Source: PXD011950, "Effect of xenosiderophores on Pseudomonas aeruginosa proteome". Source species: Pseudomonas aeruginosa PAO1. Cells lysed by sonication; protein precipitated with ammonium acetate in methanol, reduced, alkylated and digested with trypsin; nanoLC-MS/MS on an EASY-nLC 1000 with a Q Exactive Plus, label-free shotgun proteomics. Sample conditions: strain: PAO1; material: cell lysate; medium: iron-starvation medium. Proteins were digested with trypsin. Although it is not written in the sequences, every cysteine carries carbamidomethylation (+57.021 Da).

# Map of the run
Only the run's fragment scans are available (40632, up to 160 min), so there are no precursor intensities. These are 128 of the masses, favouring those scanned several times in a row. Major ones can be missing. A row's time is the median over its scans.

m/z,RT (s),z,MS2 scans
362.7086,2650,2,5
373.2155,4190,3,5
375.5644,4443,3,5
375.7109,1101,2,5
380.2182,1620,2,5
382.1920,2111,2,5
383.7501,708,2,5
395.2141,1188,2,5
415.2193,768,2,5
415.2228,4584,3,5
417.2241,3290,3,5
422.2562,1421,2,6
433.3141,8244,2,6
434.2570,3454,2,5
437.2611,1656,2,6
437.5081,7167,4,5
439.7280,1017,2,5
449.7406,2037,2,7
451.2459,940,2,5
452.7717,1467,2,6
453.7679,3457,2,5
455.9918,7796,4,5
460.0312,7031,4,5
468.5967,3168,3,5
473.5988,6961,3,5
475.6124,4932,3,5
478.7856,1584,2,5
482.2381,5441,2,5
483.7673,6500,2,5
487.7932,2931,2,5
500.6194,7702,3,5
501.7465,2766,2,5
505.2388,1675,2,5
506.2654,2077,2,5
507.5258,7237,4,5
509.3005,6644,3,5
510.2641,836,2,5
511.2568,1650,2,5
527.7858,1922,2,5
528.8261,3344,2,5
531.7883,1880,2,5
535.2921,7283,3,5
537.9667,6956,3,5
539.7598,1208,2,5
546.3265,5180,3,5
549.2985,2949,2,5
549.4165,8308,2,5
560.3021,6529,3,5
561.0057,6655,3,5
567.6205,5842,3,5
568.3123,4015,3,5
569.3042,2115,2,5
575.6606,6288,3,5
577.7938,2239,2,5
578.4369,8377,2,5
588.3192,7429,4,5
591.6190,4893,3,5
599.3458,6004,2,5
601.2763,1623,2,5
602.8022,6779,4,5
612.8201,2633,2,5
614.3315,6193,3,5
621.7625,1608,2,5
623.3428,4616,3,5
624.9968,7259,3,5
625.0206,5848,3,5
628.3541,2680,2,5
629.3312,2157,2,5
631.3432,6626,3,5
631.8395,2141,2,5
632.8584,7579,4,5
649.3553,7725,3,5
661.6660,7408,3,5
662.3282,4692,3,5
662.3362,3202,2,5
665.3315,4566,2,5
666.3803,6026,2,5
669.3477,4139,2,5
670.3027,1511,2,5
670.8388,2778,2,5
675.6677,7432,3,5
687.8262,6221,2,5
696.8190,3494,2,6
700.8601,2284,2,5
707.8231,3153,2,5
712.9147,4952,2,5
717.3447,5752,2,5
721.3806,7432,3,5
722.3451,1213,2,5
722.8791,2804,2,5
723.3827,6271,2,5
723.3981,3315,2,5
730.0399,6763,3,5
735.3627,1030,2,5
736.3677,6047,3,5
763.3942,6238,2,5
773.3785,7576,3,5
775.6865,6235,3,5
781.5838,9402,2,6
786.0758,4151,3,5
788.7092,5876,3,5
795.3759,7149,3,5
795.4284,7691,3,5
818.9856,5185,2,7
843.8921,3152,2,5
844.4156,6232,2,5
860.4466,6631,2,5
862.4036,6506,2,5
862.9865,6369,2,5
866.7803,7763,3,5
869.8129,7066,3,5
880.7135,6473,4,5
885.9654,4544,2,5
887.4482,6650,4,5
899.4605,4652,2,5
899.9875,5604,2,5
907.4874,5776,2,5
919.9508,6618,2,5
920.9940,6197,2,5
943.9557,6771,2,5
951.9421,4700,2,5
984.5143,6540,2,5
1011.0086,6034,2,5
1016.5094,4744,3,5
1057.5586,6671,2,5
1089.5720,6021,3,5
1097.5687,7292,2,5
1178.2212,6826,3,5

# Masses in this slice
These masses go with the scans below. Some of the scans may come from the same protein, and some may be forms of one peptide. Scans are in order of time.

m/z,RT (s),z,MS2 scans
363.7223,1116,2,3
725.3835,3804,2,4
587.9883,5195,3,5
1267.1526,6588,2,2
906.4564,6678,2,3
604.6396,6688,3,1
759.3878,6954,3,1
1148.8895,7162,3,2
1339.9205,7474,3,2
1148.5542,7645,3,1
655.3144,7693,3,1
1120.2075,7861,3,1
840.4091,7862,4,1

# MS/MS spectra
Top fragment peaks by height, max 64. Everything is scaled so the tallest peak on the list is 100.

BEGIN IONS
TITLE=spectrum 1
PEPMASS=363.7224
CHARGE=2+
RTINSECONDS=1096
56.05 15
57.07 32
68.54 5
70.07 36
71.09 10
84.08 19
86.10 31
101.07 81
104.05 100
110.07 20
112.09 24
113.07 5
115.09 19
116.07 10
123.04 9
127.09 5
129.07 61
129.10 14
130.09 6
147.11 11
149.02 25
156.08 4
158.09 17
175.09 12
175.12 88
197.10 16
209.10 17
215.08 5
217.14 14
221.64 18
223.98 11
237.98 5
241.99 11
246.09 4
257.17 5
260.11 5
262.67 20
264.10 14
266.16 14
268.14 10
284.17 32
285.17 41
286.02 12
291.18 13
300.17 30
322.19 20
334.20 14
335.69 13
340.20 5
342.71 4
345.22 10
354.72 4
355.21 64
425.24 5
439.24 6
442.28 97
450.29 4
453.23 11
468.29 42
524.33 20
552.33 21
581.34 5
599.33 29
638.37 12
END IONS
Ions assigned: [(70.07, "P immonium"), (86.10, "L/I immonium"), (101.07, "a2"), (112.09, "R-NH3 immonium"), (129.07, "b2"), (158.09, "y1-NH3"), (175.12, "y1"), (221.64, "y4 2+"), (257.17, "a3"), (268.14, "b3-NH3"), (285.17, "b3"), (291.18, "y5-NH3 2+"), (345.22, "y3"), (354.72, "parent-H2O 2+"), (355.21, "parent-NH3 2+"), (439.24, "b5"), (442.28, "y4"), (524.33, "a6"), (552.33, "b6"), (638.37, "y6-NH3")]
Hits:
1) AGRPGIR, 50%
From: 3-oxoacyl-[acyl-carrier-protein] synthase 1 (fabB, Q02K94), if the peptide is right

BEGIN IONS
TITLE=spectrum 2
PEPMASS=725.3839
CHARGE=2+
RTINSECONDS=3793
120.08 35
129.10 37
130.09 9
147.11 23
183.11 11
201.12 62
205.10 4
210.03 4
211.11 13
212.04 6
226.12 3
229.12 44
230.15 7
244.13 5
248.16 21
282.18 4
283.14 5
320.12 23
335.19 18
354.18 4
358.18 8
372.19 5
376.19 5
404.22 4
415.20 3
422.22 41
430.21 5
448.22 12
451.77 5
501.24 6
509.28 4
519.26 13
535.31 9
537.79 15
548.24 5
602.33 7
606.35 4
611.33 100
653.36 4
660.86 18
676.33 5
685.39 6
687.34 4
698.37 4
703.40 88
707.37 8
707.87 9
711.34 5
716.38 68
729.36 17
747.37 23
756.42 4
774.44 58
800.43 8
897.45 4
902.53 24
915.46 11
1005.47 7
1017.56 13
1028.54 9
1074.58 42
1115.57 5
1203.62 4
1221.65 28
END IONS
Ions assigned: [(120.08, "F immonium"), (129.10, "y1-H2O"), (130.09, "y1-NH3"), (147.11, "y1"), (201.12, "a2"), (205.10, "int FG"), (211.11, "b2-H2O"), (229.12, "b2"), (230.15, "y2-H2O"), (244.13, "int DK"), (248.16, "y2"), (282.18, "int PAI"), (320.12, "int FGD"), (335.19, "y3"), (358.18, "b3-H2O"), (372.19, "int GDKA"), (376.19, "b3"), (404.22, "y4-H2O"), (415.20, "b4-H2O"), (422.22, "y4"), (448.22, "int FGDK"), (451.77, "y9 2+"), (509.28, "y10 2+"), (535.31, "y5"), (537.79, "y11 2+"), (548.24, "b5"), (602.33, "y12-H2O 2+"), (606.35, "y6"), (611.33, "y12 2+"), (660.86, "y13 2+"), (676.33, "b6"), (685.39, "y7-H2O"), (703.40, "y7"), (716.38, "parent-H2O 2+"), (729.36, "b7-H2O"), (747.37, "b7"), (756.42, "y8-H2O"), (774.44, "y8"), (897.45, "b9-H2O"), (902.53, "y9"), (915.46, "b9"), (1017.56, "y10"), (1028.54, "b10"), (1074.58, "y11"), (1115.57, "b11"), (1221.65, "y12")]
Hits:
1) EVFGDKAPAISSTK, 99%
From: 3-oxoacyl-[acyl-carrier-protein] synthase 1 (fabB, Q02K94)

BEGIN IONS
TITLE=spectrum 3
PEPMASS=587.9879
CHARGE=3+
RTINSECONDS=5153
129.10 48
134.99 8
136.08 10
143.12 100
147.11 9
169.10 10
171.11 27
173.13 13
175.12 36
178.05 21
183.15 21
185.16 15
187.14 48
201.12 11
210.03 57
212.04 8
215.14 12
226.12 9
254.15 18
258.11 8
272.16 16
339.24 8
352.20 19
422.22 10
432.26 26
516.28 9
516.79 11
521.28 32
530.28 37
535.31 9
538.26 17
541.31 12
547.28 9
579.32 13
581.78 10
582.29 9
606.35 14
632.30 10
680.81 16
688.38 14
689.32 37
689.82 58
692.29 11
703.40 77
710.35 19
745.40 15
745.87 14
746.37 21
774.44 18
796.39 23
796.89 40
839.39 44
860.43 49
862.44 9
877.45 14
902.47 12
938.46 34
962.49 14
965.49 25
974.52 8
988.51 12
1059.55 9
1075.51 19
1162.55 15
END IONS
Against scan 2, this peptide measures about 312.19 Da heavier. Shared peaks include scan 2's y1, y4, y5, y6, y7 and y8. Moved by the same mass: that scan's b2 to 541.31 (b5 here), b3 to 688.38 (b6 here), b5 to 860.43 (b8 here), b7 to 1059.55 (b10 here).
Ions assigned: [(129.10, "a2"), (147.11, "y1"), (254.15, "int AIS-H2O"), (272.16, "int AIS"), (352.20, "y7 2+"), (422.22, "y4"), (521.28, "b10-H2O 2+"), (530.28, "b10 2+"), (535.31, "y5"), (541.31, "b5"), (606.35, "y6"), (688.38, "b6"), (703.40, "y7"), (745.40, "b7"), (774.44, "y8"), (860.43, "b8"), (1059.55, "b10")]
Hits:
1) GVREVFGDKAPAISSTK, 99%
From: 3-oxoacyl-[acyl-carrier-protein] synthase 1 (fabB, Q02K94)

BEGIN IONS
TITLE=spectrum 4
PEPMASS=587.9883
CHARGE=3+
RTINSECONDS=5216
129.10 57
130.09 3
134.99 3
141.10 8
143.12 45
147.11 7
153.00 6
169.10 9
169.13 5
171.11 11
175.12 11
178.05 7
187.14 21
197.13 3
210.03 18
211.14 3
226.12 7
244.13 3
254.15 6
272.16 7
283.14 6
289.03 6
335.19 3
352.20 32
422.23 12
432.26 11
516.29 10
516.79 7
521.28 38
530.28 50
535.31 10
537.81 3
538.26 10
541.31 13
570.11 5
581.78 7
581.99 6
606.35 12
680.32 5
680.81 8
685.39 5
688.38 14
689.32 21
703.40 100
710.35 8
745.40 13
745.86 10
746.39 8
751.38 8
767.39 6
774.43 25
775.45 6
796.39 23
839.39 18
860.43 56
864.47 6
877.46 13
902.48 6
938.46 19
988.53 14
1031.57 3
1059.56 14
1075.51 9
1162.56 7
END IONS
The same precursor as scan 3. Recurring here: that scan's b10, b10 2+, y1, y4, y5, y7, y7 2+ and y8.
Ions assigned: [(129.10, "a2"), (130.09, "y1-NH3"), (141.10, "int AP-CO"), (147.11, "y1"), (169.10, "int AP"), (244.13, "int DK"), (335.19, "y3"), (352.20, "y7 2+"), (422.23, "y4"), (521.28, "b10-H2O 2+"), (530.28, "b10 2+"), (535.31, "y5"), (541.31, "b5"), (581.99, "parent-H2O 3+"), (685.39, "y7-H2O"), (688.38, "b6"), (703.40, "y7"), (745.40, "b7"), (774.43, "y8"), (860.43, "b8"), (988.53, "b9"), (1059.56, "b10")]
Hits:
1) GVREVFGDKAPAISSTK, 99%
From: 3-oxoacyl-[acyl-carrier-protein] synthase 1 (fabB, Q02K94)
Likely interfering peptide: GITINTSHVEYDSAVR (3+, m/z 587.96): b2 171.11, y1 175.12, b3 272.16, y4 432.26, y6 710.35, y7 839.39, y8 938.46

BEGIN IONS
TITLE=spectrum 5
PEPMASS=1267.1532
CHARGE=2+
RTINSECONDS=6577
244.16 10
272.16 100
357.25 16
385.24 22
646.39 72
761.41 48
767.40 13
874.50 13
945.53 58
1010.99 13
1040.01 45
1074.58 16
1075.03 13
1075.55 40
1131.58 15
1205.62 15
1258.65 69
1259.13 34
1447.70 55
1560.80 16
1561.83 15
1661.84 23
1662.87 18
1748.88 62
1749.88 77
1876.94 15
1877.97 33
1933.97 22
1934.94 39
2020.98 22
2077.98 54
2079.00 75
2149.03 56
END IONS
Ions assigned: [(244.16, "a3"), (272.16, "b3"), (357.25, "a4"), (385.24, "b4"), (646.39, "y5"), (761.41, "y6"), (767.40, "b10-H2O"), (874.50, "y7"), (945.53, "y8"), (1010.99, "y19 2+"), (1074.58, "y9"), (1075.03, "y21 2+"), (1131.58, "y22 2+"), (1205.62, "y10"), (1258.65, "parent-NH3 2+"), (1447.70, "y12"), (1560.80, "y13"), (1661.84, "y14"), (1748.88, "y15"), (1749.88, "y15 iso1"), (1876.94, "y17"), (1933.97, "y18"), (2020.98, "y19"), (2077.98, "y20"), (2149.03, "y21")]
Hits:
1) TGLIAGSGGASTLNQMEAIDTLREK, 99%
From: 3-oxoacyl-[acyl-carrier-protein] synthase 1 (fabB, Q02K94)

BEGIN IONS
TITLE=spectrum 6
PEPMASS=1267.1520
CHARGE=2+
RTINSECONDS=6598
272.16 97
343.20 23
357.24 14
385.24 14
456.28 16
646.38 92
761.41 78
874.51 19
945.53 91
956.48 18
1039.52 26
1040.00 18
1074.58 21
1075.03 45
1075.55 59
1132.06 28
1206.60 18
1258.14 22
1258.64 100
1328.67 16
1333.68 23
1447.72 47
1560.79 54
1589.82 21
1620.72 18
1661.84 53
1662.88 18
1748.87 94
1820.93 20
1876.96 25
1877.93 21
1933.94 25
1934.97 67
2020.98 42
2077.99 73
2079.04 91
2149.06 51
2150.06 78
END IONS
The same precursor as scan 5 and at about the same time. Recurring here: that scan's y14, y15, y17, y18, y19, y20, y21 and y21 2+.
Ions assigned: [(272.16, "b3"), (385.24, "b4"), (456.28, "b5"), (646.38, "y5"), (761.41, "y6"), (874.51, "y7"), (945.53, "y8"), (1039.52, "y20 2+"), (1074.58, "y9"), (1075.03, "y21 2+"), (1258.14, "parent-H2O 2+"), (1258.64, "parent-NH3 2+"), (1328.67, "b15"), (1333.68, "y11"), (1447.72, "y12"), (1560.79, "y13"), (1661.84, "y14"), (1748.87, "y15"), (1876.96, "y17"), (1933.94, "y18"), (2020.98, "y19"), (2077.99, "y20"), (2149.06, "y21"), (2150.06, "y21 iso1")]
Hits:
1) TGLIAGSGGASTLNQMEAIDTLREK, 99%
From: 3-oxoacyl-[acyl-carrier-protein] synthase 1 (fabB, Q02K94)

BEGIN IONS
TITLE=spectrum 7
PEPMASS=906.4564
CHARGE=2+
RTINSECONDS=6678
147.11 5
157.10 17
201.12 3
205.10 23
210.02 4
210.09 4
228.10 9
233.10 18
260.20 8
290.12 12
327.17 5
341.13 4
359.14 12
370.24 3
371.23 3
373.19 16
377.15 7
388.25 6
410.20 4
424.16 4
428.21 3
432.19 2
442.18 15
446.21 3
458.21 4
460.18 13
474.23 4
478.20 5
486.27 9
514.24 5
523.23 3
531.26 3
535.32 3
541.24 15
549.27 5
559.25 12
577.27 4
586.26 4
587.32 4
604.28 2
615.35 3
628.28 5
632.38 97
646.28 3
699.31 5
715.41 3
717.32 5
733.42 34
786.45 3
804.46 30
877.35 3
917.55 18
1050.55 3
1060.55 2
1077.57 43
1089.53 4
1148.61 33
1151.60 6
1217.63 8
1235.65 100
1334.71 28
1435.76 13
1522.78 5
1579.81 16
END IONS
Ions assigned: [(147.11, "y1"), (201.12, "int TV"), (205.10, "a2"), (233.10, "b2"), (260.20, "y2"), (290.12, "b3"), (359.14, "b4-H2O"), (370.24, "y3-H2O"), (371.23, "y3-NH3"), (373.19, "int PFQ"), (377.15, "b4"), (388.25, "y3"), (432.19, "int SACL"), (460.18, "b5-H2O"), (474.23, "int TPFQ"), (478.20, "b5"), (486.27, "int PFQI"), (535.32, "y4"), (549.27, "a6"), (559.25, "b6-H2O"), (577.27, "b6"), (615.35, "y5-NH3"), (632.38, "y5"), (646.28, "b7-H2O"), (715.41, "y6-H2O"), (717.32, "b8-H2O"), (733.42, "y6"), (786.45, "y7-H2O"), (804.46, "y7"), (877.35, "b9-H2O"), (917.55, "y8"), (1060.55, "y9-NH3"), (1077.57, "y9"), (1148.61, "y10"), (1217.63, "y11-H2O"), (1235.65, "y11"), (1334.71, "y12"), (1435.76, "y13"), (1579.81, "y15")]
Hits:
1) TMGSTVSACLATPFQIK, 99%
From: 3-oxoacyl-[acyl-carrier-protein] synthase 1 (fabB, Q02K94)

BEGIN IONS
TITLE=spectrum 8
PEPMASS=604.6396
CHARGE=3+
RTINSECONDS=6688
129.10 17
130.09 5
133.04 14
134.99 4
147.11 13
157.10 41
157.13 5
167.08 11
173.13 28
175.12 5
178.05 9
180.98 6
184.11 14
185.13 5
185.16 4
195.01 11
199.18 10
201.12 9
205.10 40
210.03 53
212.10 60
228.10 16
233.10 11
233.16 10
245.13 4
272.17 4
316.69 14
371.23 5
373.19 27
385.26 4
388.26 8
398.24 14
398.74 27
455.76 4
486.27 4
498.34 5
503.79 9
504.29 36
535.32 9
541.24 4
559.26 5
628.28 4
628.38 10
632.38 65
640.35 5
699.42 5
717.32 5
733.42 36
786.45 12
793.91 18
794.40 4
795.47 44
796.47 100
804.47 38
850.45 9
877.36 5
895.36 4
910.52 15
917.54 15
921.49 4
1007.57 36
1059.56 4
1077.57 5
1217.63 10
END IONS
Same neutral mass as scan 7, in a different charge state and at about the same time. Recurring here: scan 7's y1, y3, y4, y5, y6, y7, y8 and y9.
Ions assigned: [(129.10, "y1-H2O"), (130.09, "y1-NH3"), (133.04, "C(cam) immonium"), (147.11, "y1"), (205.10, "a2"), (233.10, "b2"), (316.69, "y5 2+"), (371.23, "y3-NH3"), (373.19, "int PFQ"), (388.26, "y3"), (486.27, "int PFQI"), (535.32, "y4"), (559.26, "b6-H2O"), (632.38, "y5"), (717.32, "b8-H2O"), (733.42, "y6"), (786.45, "y7-H2O"), (804.47, "y7"), (877.36, "b9-H2O"), (895.36, "b9"), (917.54, "y8"), (1059.56, "y9-H2O"), (1077.57, "y9"), (1217.63, "y11-H2O")]
Hits:
1) TMGSTVSACLATPFQIK, 99%
From: 3-oxoacyl-[acyl-carrier-protein] synthase 1 (fabB, Q02K94)

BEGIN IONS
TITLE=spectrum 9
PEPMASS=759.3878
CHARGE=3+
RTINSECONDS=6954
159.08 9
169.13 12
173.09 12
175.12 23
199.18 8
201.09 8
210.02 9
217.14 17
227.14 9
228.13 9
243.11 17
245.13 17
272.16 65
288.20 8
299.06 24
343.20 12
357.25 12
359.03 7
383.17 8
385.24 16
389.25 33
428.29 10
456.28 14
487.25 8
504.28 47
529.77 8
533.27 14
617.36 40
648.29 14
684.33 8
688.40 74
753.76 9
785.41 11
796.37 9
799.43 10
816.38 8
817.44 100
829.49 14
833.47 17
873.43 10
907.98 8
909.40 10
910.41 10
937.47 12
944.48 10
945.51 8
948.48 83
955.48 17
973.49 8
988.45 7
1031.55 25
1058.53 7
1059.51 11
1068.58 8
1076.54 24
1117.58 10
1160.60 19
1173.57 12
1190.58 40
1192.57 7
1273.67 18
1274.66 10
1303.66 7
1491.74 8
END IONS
Compared with scan 6, this peptide measures about 257.15 Da lighter. Recurring here: scan 6's b3, b4 and b5. Moved by the same mass: scan 6's y7 to 617.36 (y5 here), y8 to 688.40 (y6 here), y9 to 817.44 (y7 here), y11 to 1076.54 (y9 here), y12 to 1190.58 (y10 here).
Ions assigned: [(159.08, "b2"), (173.09, "int EA-CO"), (175.12, "y1"), (201.09, "int EA"), (228.13, "int LN"), (243.11, "int NQ"), (272.16, "b3"), (288.20, "y2"), (357.25, "a4"), (385.24, "b4"), (389.25, "y3"), (428.29, "a5"), (456.28, "b5"), (487.25, "y4-NH3"), (504.28, "y4"), (529.77, "y9-H2O 2+"), (617.36, "y5"), (688.40, "y6"), (785.41, "b10"), (799.43, "y7-H2O"), (817.44, "y7"), (873.43, "y17-H2O 2+"), (948.48, "y8"), (955.48, "b12-H2O"), (973.49, "b12"), (1058.53, "y9-H2O"), (1059.51, "y9-NH3"), (1076.54, "y9"), (1190.58, "y10"), (1303.66, "y11"), (1491.74, "y13")]
Hits:
1) TGLIAGSGGASTLNQMEAIDTLR, 99%
From: 3-oxoacyl-[acyl-carrier-protein] synthase 1 (fabB, Q02K94)

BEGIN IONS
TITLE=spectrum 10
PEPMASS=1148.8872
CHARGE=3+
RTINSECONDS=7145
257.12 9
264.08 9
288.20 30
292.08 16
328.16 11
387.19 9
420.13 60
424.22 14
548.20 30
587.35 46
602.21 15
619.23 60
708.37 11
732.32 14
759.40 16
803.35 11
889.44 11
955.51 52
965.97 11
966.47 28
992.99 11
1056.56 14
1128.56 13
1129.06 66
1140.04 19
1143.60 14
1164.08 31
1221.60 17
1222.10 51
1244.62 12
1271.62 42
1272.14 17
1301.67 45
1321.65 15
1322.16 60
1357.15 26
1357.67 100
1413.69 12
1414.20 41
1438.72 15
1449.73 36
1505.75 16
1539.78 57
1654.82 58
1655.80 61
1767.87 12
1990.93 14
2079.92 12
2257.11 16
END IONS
Ions assigned: [(257.12, "int QQ"), (264.08, "a2"), (288.20, "y2"), (292.08, "b2"), (328.16, "int QQA"), (387.19, "int ATVD"), (420.13, "b3"), (548.20, "b4"), (587.35, "y5"), (602.21, "b5-NH3"), (619.23, "b5"), (732.32, "b6"), (759.40, "y7"), (803.35, "b7"), (955.51, "y9"), (965.97, "y18 2+"), (1056.56, "y10"), (1128.56, "y21 2+"), (1143.60, "y11"), (1164.08, "y22 2+"), (1221.60, "y23 2+"), (1301.67, "y13"), (1321.65, "y25 2+"), (1357.15, "y26 2+"), (1413.69, "y27 2+"), (1438.72, "y14"), (1539.78, "y15"), (1654.82, "y16"), (1767.87, "y17")]
Hits:
1) CMQQALATVDAPIDYLN(deam)THGTSTPVGDVAEIR, 95%
From: 3-oxoacyl-[acyl-carrier-protein] synthase 1 (fabB, Q02K94)

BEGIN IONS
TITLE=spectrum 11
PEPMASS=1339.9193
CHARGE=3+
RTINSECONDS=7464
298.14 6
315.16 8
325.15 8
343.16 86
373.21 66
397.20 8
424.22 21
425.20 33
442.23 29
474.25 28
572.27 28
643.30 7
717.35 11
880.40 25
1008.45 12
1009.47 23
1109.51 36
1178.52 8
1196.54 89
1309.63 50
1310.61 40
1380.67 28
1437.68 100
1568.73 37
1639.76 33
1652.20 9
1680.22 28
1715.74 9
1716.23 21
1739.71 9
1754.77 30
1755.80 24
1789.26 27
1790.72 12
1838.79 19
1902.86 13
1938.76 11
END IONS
Ions assigned: [(315.16, "a3"), (325.15, "b3-H2O"), (343.16, "b3"), (373.21, "y3"), (424.22, "b4-H2O"), (425.20, "b4-NH3"), (442.23, "b4"), (474.25, "y4"), (572.27, "b5-NH3"), (643.30, "b6-NH3"), (717.35, "b7"), (880.40, "y7"), (1008.45, "y8"), (1109.51, "y9"), (1178.52, "y10-H2O"), (1196.54, "y10"), (1309.63, "y11"), (1380.67, "y12"), (1437.68, "y13"), (1568.73, "y14"), (1639.76, "y15"), (1739.71, "b16-NH3"), (1754.77, "y16")]
Hits:
1) QDVVFAGGGEEEHWSQSCLFDAMGALSTQYNETPEK, 90%
From: 3-oxoacyl-[acyl-carrier-protein] synthase 1 (fabB, Q02K94)

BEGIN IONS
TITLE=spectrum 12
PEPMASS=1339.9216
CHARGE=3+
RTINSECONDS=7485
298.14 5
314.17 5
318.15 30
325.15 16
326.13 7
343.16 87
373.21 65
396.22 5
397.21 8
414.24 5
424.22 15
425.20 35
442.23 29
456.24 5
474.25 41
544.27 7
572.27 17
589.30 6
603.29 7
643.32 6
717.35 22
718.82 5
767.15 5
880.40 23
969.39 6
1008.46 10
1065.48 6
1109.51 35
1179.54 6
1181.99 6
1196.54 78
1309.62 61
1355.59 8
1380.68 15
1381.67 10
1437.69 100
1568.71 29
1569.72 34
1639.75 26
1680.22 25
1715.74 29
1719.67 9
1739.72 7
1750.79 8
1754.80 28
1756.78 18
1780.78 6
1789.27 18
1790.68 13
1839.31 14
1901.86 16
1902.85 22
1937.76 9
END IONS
Same precursor as scan 11 and at about the same time. Shared peaks include that scan's y9, y10, y11, y12, y13, y14, y15 and y16.
Ions assigned: [(314.17, "int DVV"), (325.15, "b3-H2O"), (326.13, "b3-NH3"), (343.16, "b3"), (373.21, "y3"), (424.22, "b4-H2O"), (425.20, "b4-NH3"), (442.23, "b4"), (456.24, "y4-H2O"), (474.25, "y4"), (572.27, "b5-NH3"), (589.30, "b5"), (603.29, "y5"), (643.32, "b6-NH3"), (717.35, "b7"), (880.40, "y7"), (1008.46, "y8"), (1109.51, "y9"), (1179.54, "y10-NH3"), (1196.54, "y10"), (1309.62, "y11"), (1355.59, "b13"), (1380.68, "y12"), (1437.69, "y13"), (1568.71, "y14"), (1569.72, "y14 iso1"), (1639.75, "y15"), (1739.72, "b16-NH3"), (1754.80, "y16"), (1756.78, "b16"), (1901.86, "y17"), (1902.85, "y17 iso1")]
Hits:
1) QDVVFAGGGEEEHWSQSCLFDAMGALSTQYNETPEK, 99%
From: 3-oxoacyl-[acyl-carrier-protein] synthase 1 (fabB, Q02K94)

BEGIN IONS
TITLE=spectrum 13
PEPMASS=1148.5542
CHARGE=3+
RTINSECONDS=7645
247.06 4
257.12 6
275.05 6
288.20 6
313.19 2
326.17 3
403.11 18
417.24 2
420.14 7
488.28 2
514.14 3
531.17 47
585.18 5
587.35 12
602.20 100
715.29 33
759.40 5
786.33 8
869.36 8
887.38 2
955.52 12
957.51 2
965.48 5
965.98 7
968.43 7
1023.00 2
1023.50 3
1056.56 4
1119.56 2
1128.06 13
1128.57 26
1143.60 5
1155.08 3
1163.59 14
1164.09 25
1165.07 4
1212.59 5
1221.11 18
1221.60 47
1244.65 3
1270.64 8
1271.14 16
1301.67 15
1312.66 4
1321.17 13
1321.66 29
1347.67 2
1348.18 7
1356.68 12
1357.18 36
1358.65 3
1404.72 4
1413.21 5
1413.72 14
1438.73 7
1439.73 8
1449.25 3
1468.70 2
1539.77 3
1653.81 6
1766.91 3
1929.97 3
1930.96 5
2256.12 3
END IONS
Compared with scan 10, the neutral mass is about 1.00 Da lighter. The peaks in common include scan 10's y5, y7, y9, y10, y11, y13, y14 and y15. Shifted by that mass, divided by the ion's charge: that scan's y16 to 1653.81, y17 to 1766.91, y18 2+ to 965.48, y21 2+ to 1128.06, y22 2+ to 1163.59.
Ions assigned: [(257.12, "int QQ"), (288.20, "y2"), (313.19, "int QAL"), (326.17, "int PID"), (403.11, "b3-NH3"), (417.24, "y3"), (420.14, "b3"), (488.28, "y4"), (531.17, "b4-NH3"), (587.35, "y5"), (602.20, "b5-NH3"), (715.29, "b6-NH3"), (759.40, "y7"), (786.33, "b7-NH3"), (887.38, "b8-NH3"), (955.52, "y9"), (965.48, "y18 2+"), (965.98, "y18 2+ iso1"), (1023.00, "y19 2+"), (1023.50, "y19 2+ iso1"), (1056.56, "y10"), (1119.56, "y21-NH3 2+"), (1128.06, "y21 2+"), (1128.57, "y21 2+ iso1"), (1143.60, "y11"), (1155.08, "y22-NH3 2+"), (1163.59, "y22 2+"), (1164.09, "y22 2+ iso1"), (1212.59, "y23-NH3 2+"), (1221.11, "y23 2+"), (1244.65, "y12"), (1270.64, "y24 2+"), (1271.14, "y24 2+ iso1"), (1301.67, "y13"), (1312.66, "y25-NH3 2+"), (1321.17, "y25 2+"), (1321.66, "y25 2+ iso1"), (1347.67, "y26-H2O 2+"), (1348.18, "y26-NH3 2+"), (1356.68, "y26 2+"), (1357.18, "y26 2+ iso1"), (1404.72, "y27-NH3 2+"), (1413.21, "y27 2+"), (1413.72, "y27 2+ iso1"), (1438.73, "y14"), (1439.73, "y28-H2O 2+"), (1539.77, "y15"), (1653.81, "y16"), (1766.91, "y17"), (1929.97, "y18"), (1930.96, "y18 iso1")]
Hits:
1) CMQQALATVDAPIDYLNTHGTSTPVGDVAEIR, 99%
From: 3-oxoacyl-[acyl-carrier-protein] synthase 1 (fabB, Q02K94)

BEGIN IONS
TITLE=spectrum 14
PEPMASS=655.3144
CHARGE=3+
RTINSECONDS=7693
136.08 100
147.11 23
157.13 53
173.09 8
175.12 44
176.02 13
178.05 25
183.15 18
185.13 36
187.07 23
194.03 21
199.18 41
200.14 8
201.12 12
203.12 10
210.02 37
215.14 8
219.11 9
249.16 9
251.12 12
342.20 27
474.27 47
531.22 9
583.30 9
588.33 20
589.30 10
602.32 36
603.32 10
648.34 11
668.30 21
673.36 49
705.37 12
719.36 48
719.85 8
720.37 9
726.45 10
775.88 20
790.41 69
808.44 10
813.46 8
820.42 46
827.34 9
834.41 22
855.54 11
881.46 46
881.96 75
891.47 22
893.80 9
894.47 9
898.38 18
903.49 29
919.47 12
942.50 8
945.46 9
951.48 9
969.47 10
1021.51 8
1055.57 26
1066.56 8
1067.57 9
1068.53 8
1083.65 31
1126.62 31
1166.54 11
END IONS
Ions assigned: [(136.08, "Y immonium"), (147.11, "y1"), (251.12, "a2"), (588.33, "y5"), (790.41, "y7"), (827.34, "b8"), (834.41, "y16-H2O 2+"), (898.38, "b9"), (903.49, "y8"), (1066.56, "y9"), (1067.57, "y9 iso1")]
Hits:
1) FMGDAAAYAYLAMEQAIK, 90%
From: 3-oxoacyl-[acyl-carrier-protein] synthase 1 (fabB, Q02K94)

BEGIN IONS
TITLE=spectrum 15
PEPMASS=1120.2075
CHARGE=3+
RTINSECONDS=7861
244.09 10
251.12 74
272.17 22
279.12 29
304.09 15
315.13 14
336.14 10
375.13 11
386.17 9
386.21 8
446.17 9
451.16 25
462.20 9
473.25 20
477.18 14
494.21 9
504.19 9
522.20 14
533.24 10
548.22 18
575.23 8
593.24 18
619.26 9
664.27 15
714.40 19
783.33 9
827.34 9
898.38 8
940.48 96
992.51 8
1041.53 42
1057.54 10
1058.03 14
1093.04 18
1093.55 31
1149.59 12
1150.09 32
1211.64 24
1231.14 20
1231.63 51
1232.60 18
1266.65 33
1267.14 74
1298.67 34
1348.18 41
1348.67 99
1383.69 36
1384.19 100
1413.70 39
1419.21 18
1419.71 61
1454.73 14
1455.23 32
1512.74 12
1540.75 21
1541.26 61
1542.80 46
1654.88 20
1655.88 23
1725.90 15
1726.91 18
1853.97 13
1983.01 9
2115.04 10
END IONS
Against scan 14, the neutral mass is about 1394.68 Da heavier. The peaks in common include that scan's b8 and b9. Moved by the same mass: scan 14's y5 to 1983.01 (y18 here).
Ions assigned: [(244.09, "int GDA"), (251.12, "a2"), (272.17, "y2"), (279.12, "b2"), (304.09, "int MGD"), (315.13, "int GDAA"), (336.14, "b3"), (375.13, "int MGDA"), (386.21, "y3"), (451.16, "b4"), (473.25, "y4"), (494.21, "a5"), (504.19, "b5-H2O"), (522.20, "b5"), (575.23, "b6-H2O"), (593.24, "b6"), (664.27, "b7"), (714.40, "y6"), (827.34, "b8"), (898.38, "b9"), (940.48, "y8"), (1041.53, "y9"), (1057.54, "y19 2+"), (1093.04, "y20 2+"), (1093.55, "y20 2+ iso1"), (1149.59, "y21 2+"), (1211.64, "y11"), (1266.65, "y23 2+"), (1267.14, "y23 2+ iso1"), (1298.67, "y12"), (1348.18, "y24 2+"), (1348.67, "y24 2+ iso1"), (1383.69, "y25 2+"), (1384.19, "y25 2+ iso1"), (1413.70, "y13"), (1419.21, "y26 2+"), (1454.73, "y27 2+"), (1455.23, "y27 2+ iso1"), (1540.75, "y29 2+"), (1541.26, "y29 2+ iso1"), (1654.88, "y15"), (1655.88, "y15 iso1"), (1725.90, "y16"), (1726.91, "y16 iso1"), (1853.97, "y17"), (1983.01, "y18")]
Hits:
1) FMGDAAAYAYLAMEQAIKDSGLTPEQISNPR, 99%
From: 3-oxoacyl-[acyl-carrier-protein] synthase 1 (fabB, Q02K94)

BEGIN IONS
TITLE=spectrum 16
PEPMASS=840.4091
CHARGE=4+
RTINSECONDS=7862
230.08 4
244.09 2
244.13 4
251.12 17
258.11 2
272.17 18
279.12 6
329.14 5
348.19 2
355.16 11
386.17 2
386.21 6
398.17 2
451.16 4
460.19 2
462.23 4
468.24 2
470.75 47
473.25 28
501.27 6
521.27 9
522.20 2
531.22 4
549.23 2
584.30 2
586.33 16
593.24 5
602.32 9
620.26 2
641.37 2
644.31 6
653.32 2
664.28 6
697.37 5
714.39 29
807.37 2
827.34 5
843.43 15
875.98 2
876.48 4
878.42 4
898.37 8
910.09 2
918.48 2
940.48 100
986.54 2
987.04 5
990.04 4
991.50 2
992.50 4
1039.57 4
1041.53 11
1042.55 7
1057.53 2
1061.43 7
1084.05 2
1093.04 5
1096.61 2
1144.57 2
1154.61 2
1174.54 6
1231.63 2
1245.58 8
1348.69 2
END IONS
The same neutral mass as scan 15, in a different charge state and at about the same time. The peaks in common include that scan's y2, y3, y4, y6, y8, y9, y19 2+ and y20 2+.
Ions assigned: [(244.09, "int GDA"), (244.13, "int KD"), (251.12, "a2"), (258.11, "int EQ"), (272.17, "y2"), (279.12, "b2"), (329.14, "int EQA"), (348.19, "int AYL"), (355.16, "int PEQ"), (386.21, "y3"), (398.17, "int YAY"), (451.16, "b4"), (460.19, "int AMEQ"), (462.23, "y8-NH3 2+"), (468.24, "int PEQI"), (470.75, "y8 2+"), (473.25, "y4"), (521.27, "y9 2+"), (522.20, "b5"), (586.33, "y5"), (593.24, "b6"), (664.28, "b7"), (697.37, "y6-NH3"), (714.39, "y6"), (827.34, "b8"), (843.43, "y7"), (898.37, "b9"), (918.48, "y17-H2O 2+"), (940.48, "y8"), (1041.53, "y9"), (1057.53, "y19 2+"), (1061.43, "b10"), (1084.05, "y20-H2O 2+"), (1093.04, "y20 2+"), (1154.61, "y10")]
Hits:
1) FMGDAAAYAYLAMEQAIKDSGLTPEQISNPR, 99%
From: 3-oxoacyl-[acyl-carrier-protein] synthase 1 (fabB, Q02K94)

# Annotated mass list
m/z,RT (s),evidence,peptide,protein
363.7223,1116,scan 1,AGRPGIR (only a guess),"fabB, if the peptide is right"
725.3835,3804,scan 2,EVFGDKAPAISSTK,fabB
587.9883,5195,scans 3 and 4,GVREVFGDKAPAISSTK,fabB
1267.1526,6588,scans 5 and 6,TGLIAGSGGASTLNQMEAIDTLREK,fabB
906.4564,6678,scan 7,TMGSTVSACLATPFQIK,fabB
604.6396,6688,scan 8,TMGSTVSACLATPFQIK,fabB
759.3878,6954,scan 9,TGLIAGSGGASTLNQMEAIDTLR,fabB
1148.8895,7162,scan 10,CMQQALATVDAPIDYLN(deam)THGTSTPVGDVAEIR,fabB
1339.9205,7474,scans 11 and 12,QDVVFAGGGEEEHWSQSCLFDAMGALSTQYNETPEK,fabB
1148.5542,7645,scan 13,CMQQALATVDAPIDYLNTHGTSTPVGDVAEIR,fabB
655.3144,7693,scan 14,FMGDAAAYAYLAMEQAIK,fabB
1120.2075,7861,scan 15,FMGDAAAYAYLAMEQAIKDSGLTPEQISNPR,fabB
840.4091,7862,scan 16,FMGDAAAYAYLAMEQAIKDSGLTPEQISNPR,fabB

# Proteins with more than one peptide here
- Scans 2, 3, 4, 5, 6, 7, 8, 9, 10, 11, 12, 13, 14, 15 and 16: 9 peptides of 3-oxoacyl-[acyl-carrier-protein] synthase 1 (fabB, Q02K94). These scans cover residues 67-122, 135-151, 180-215 and 278-326 of its 405 residues. Scan 1 may belong here too.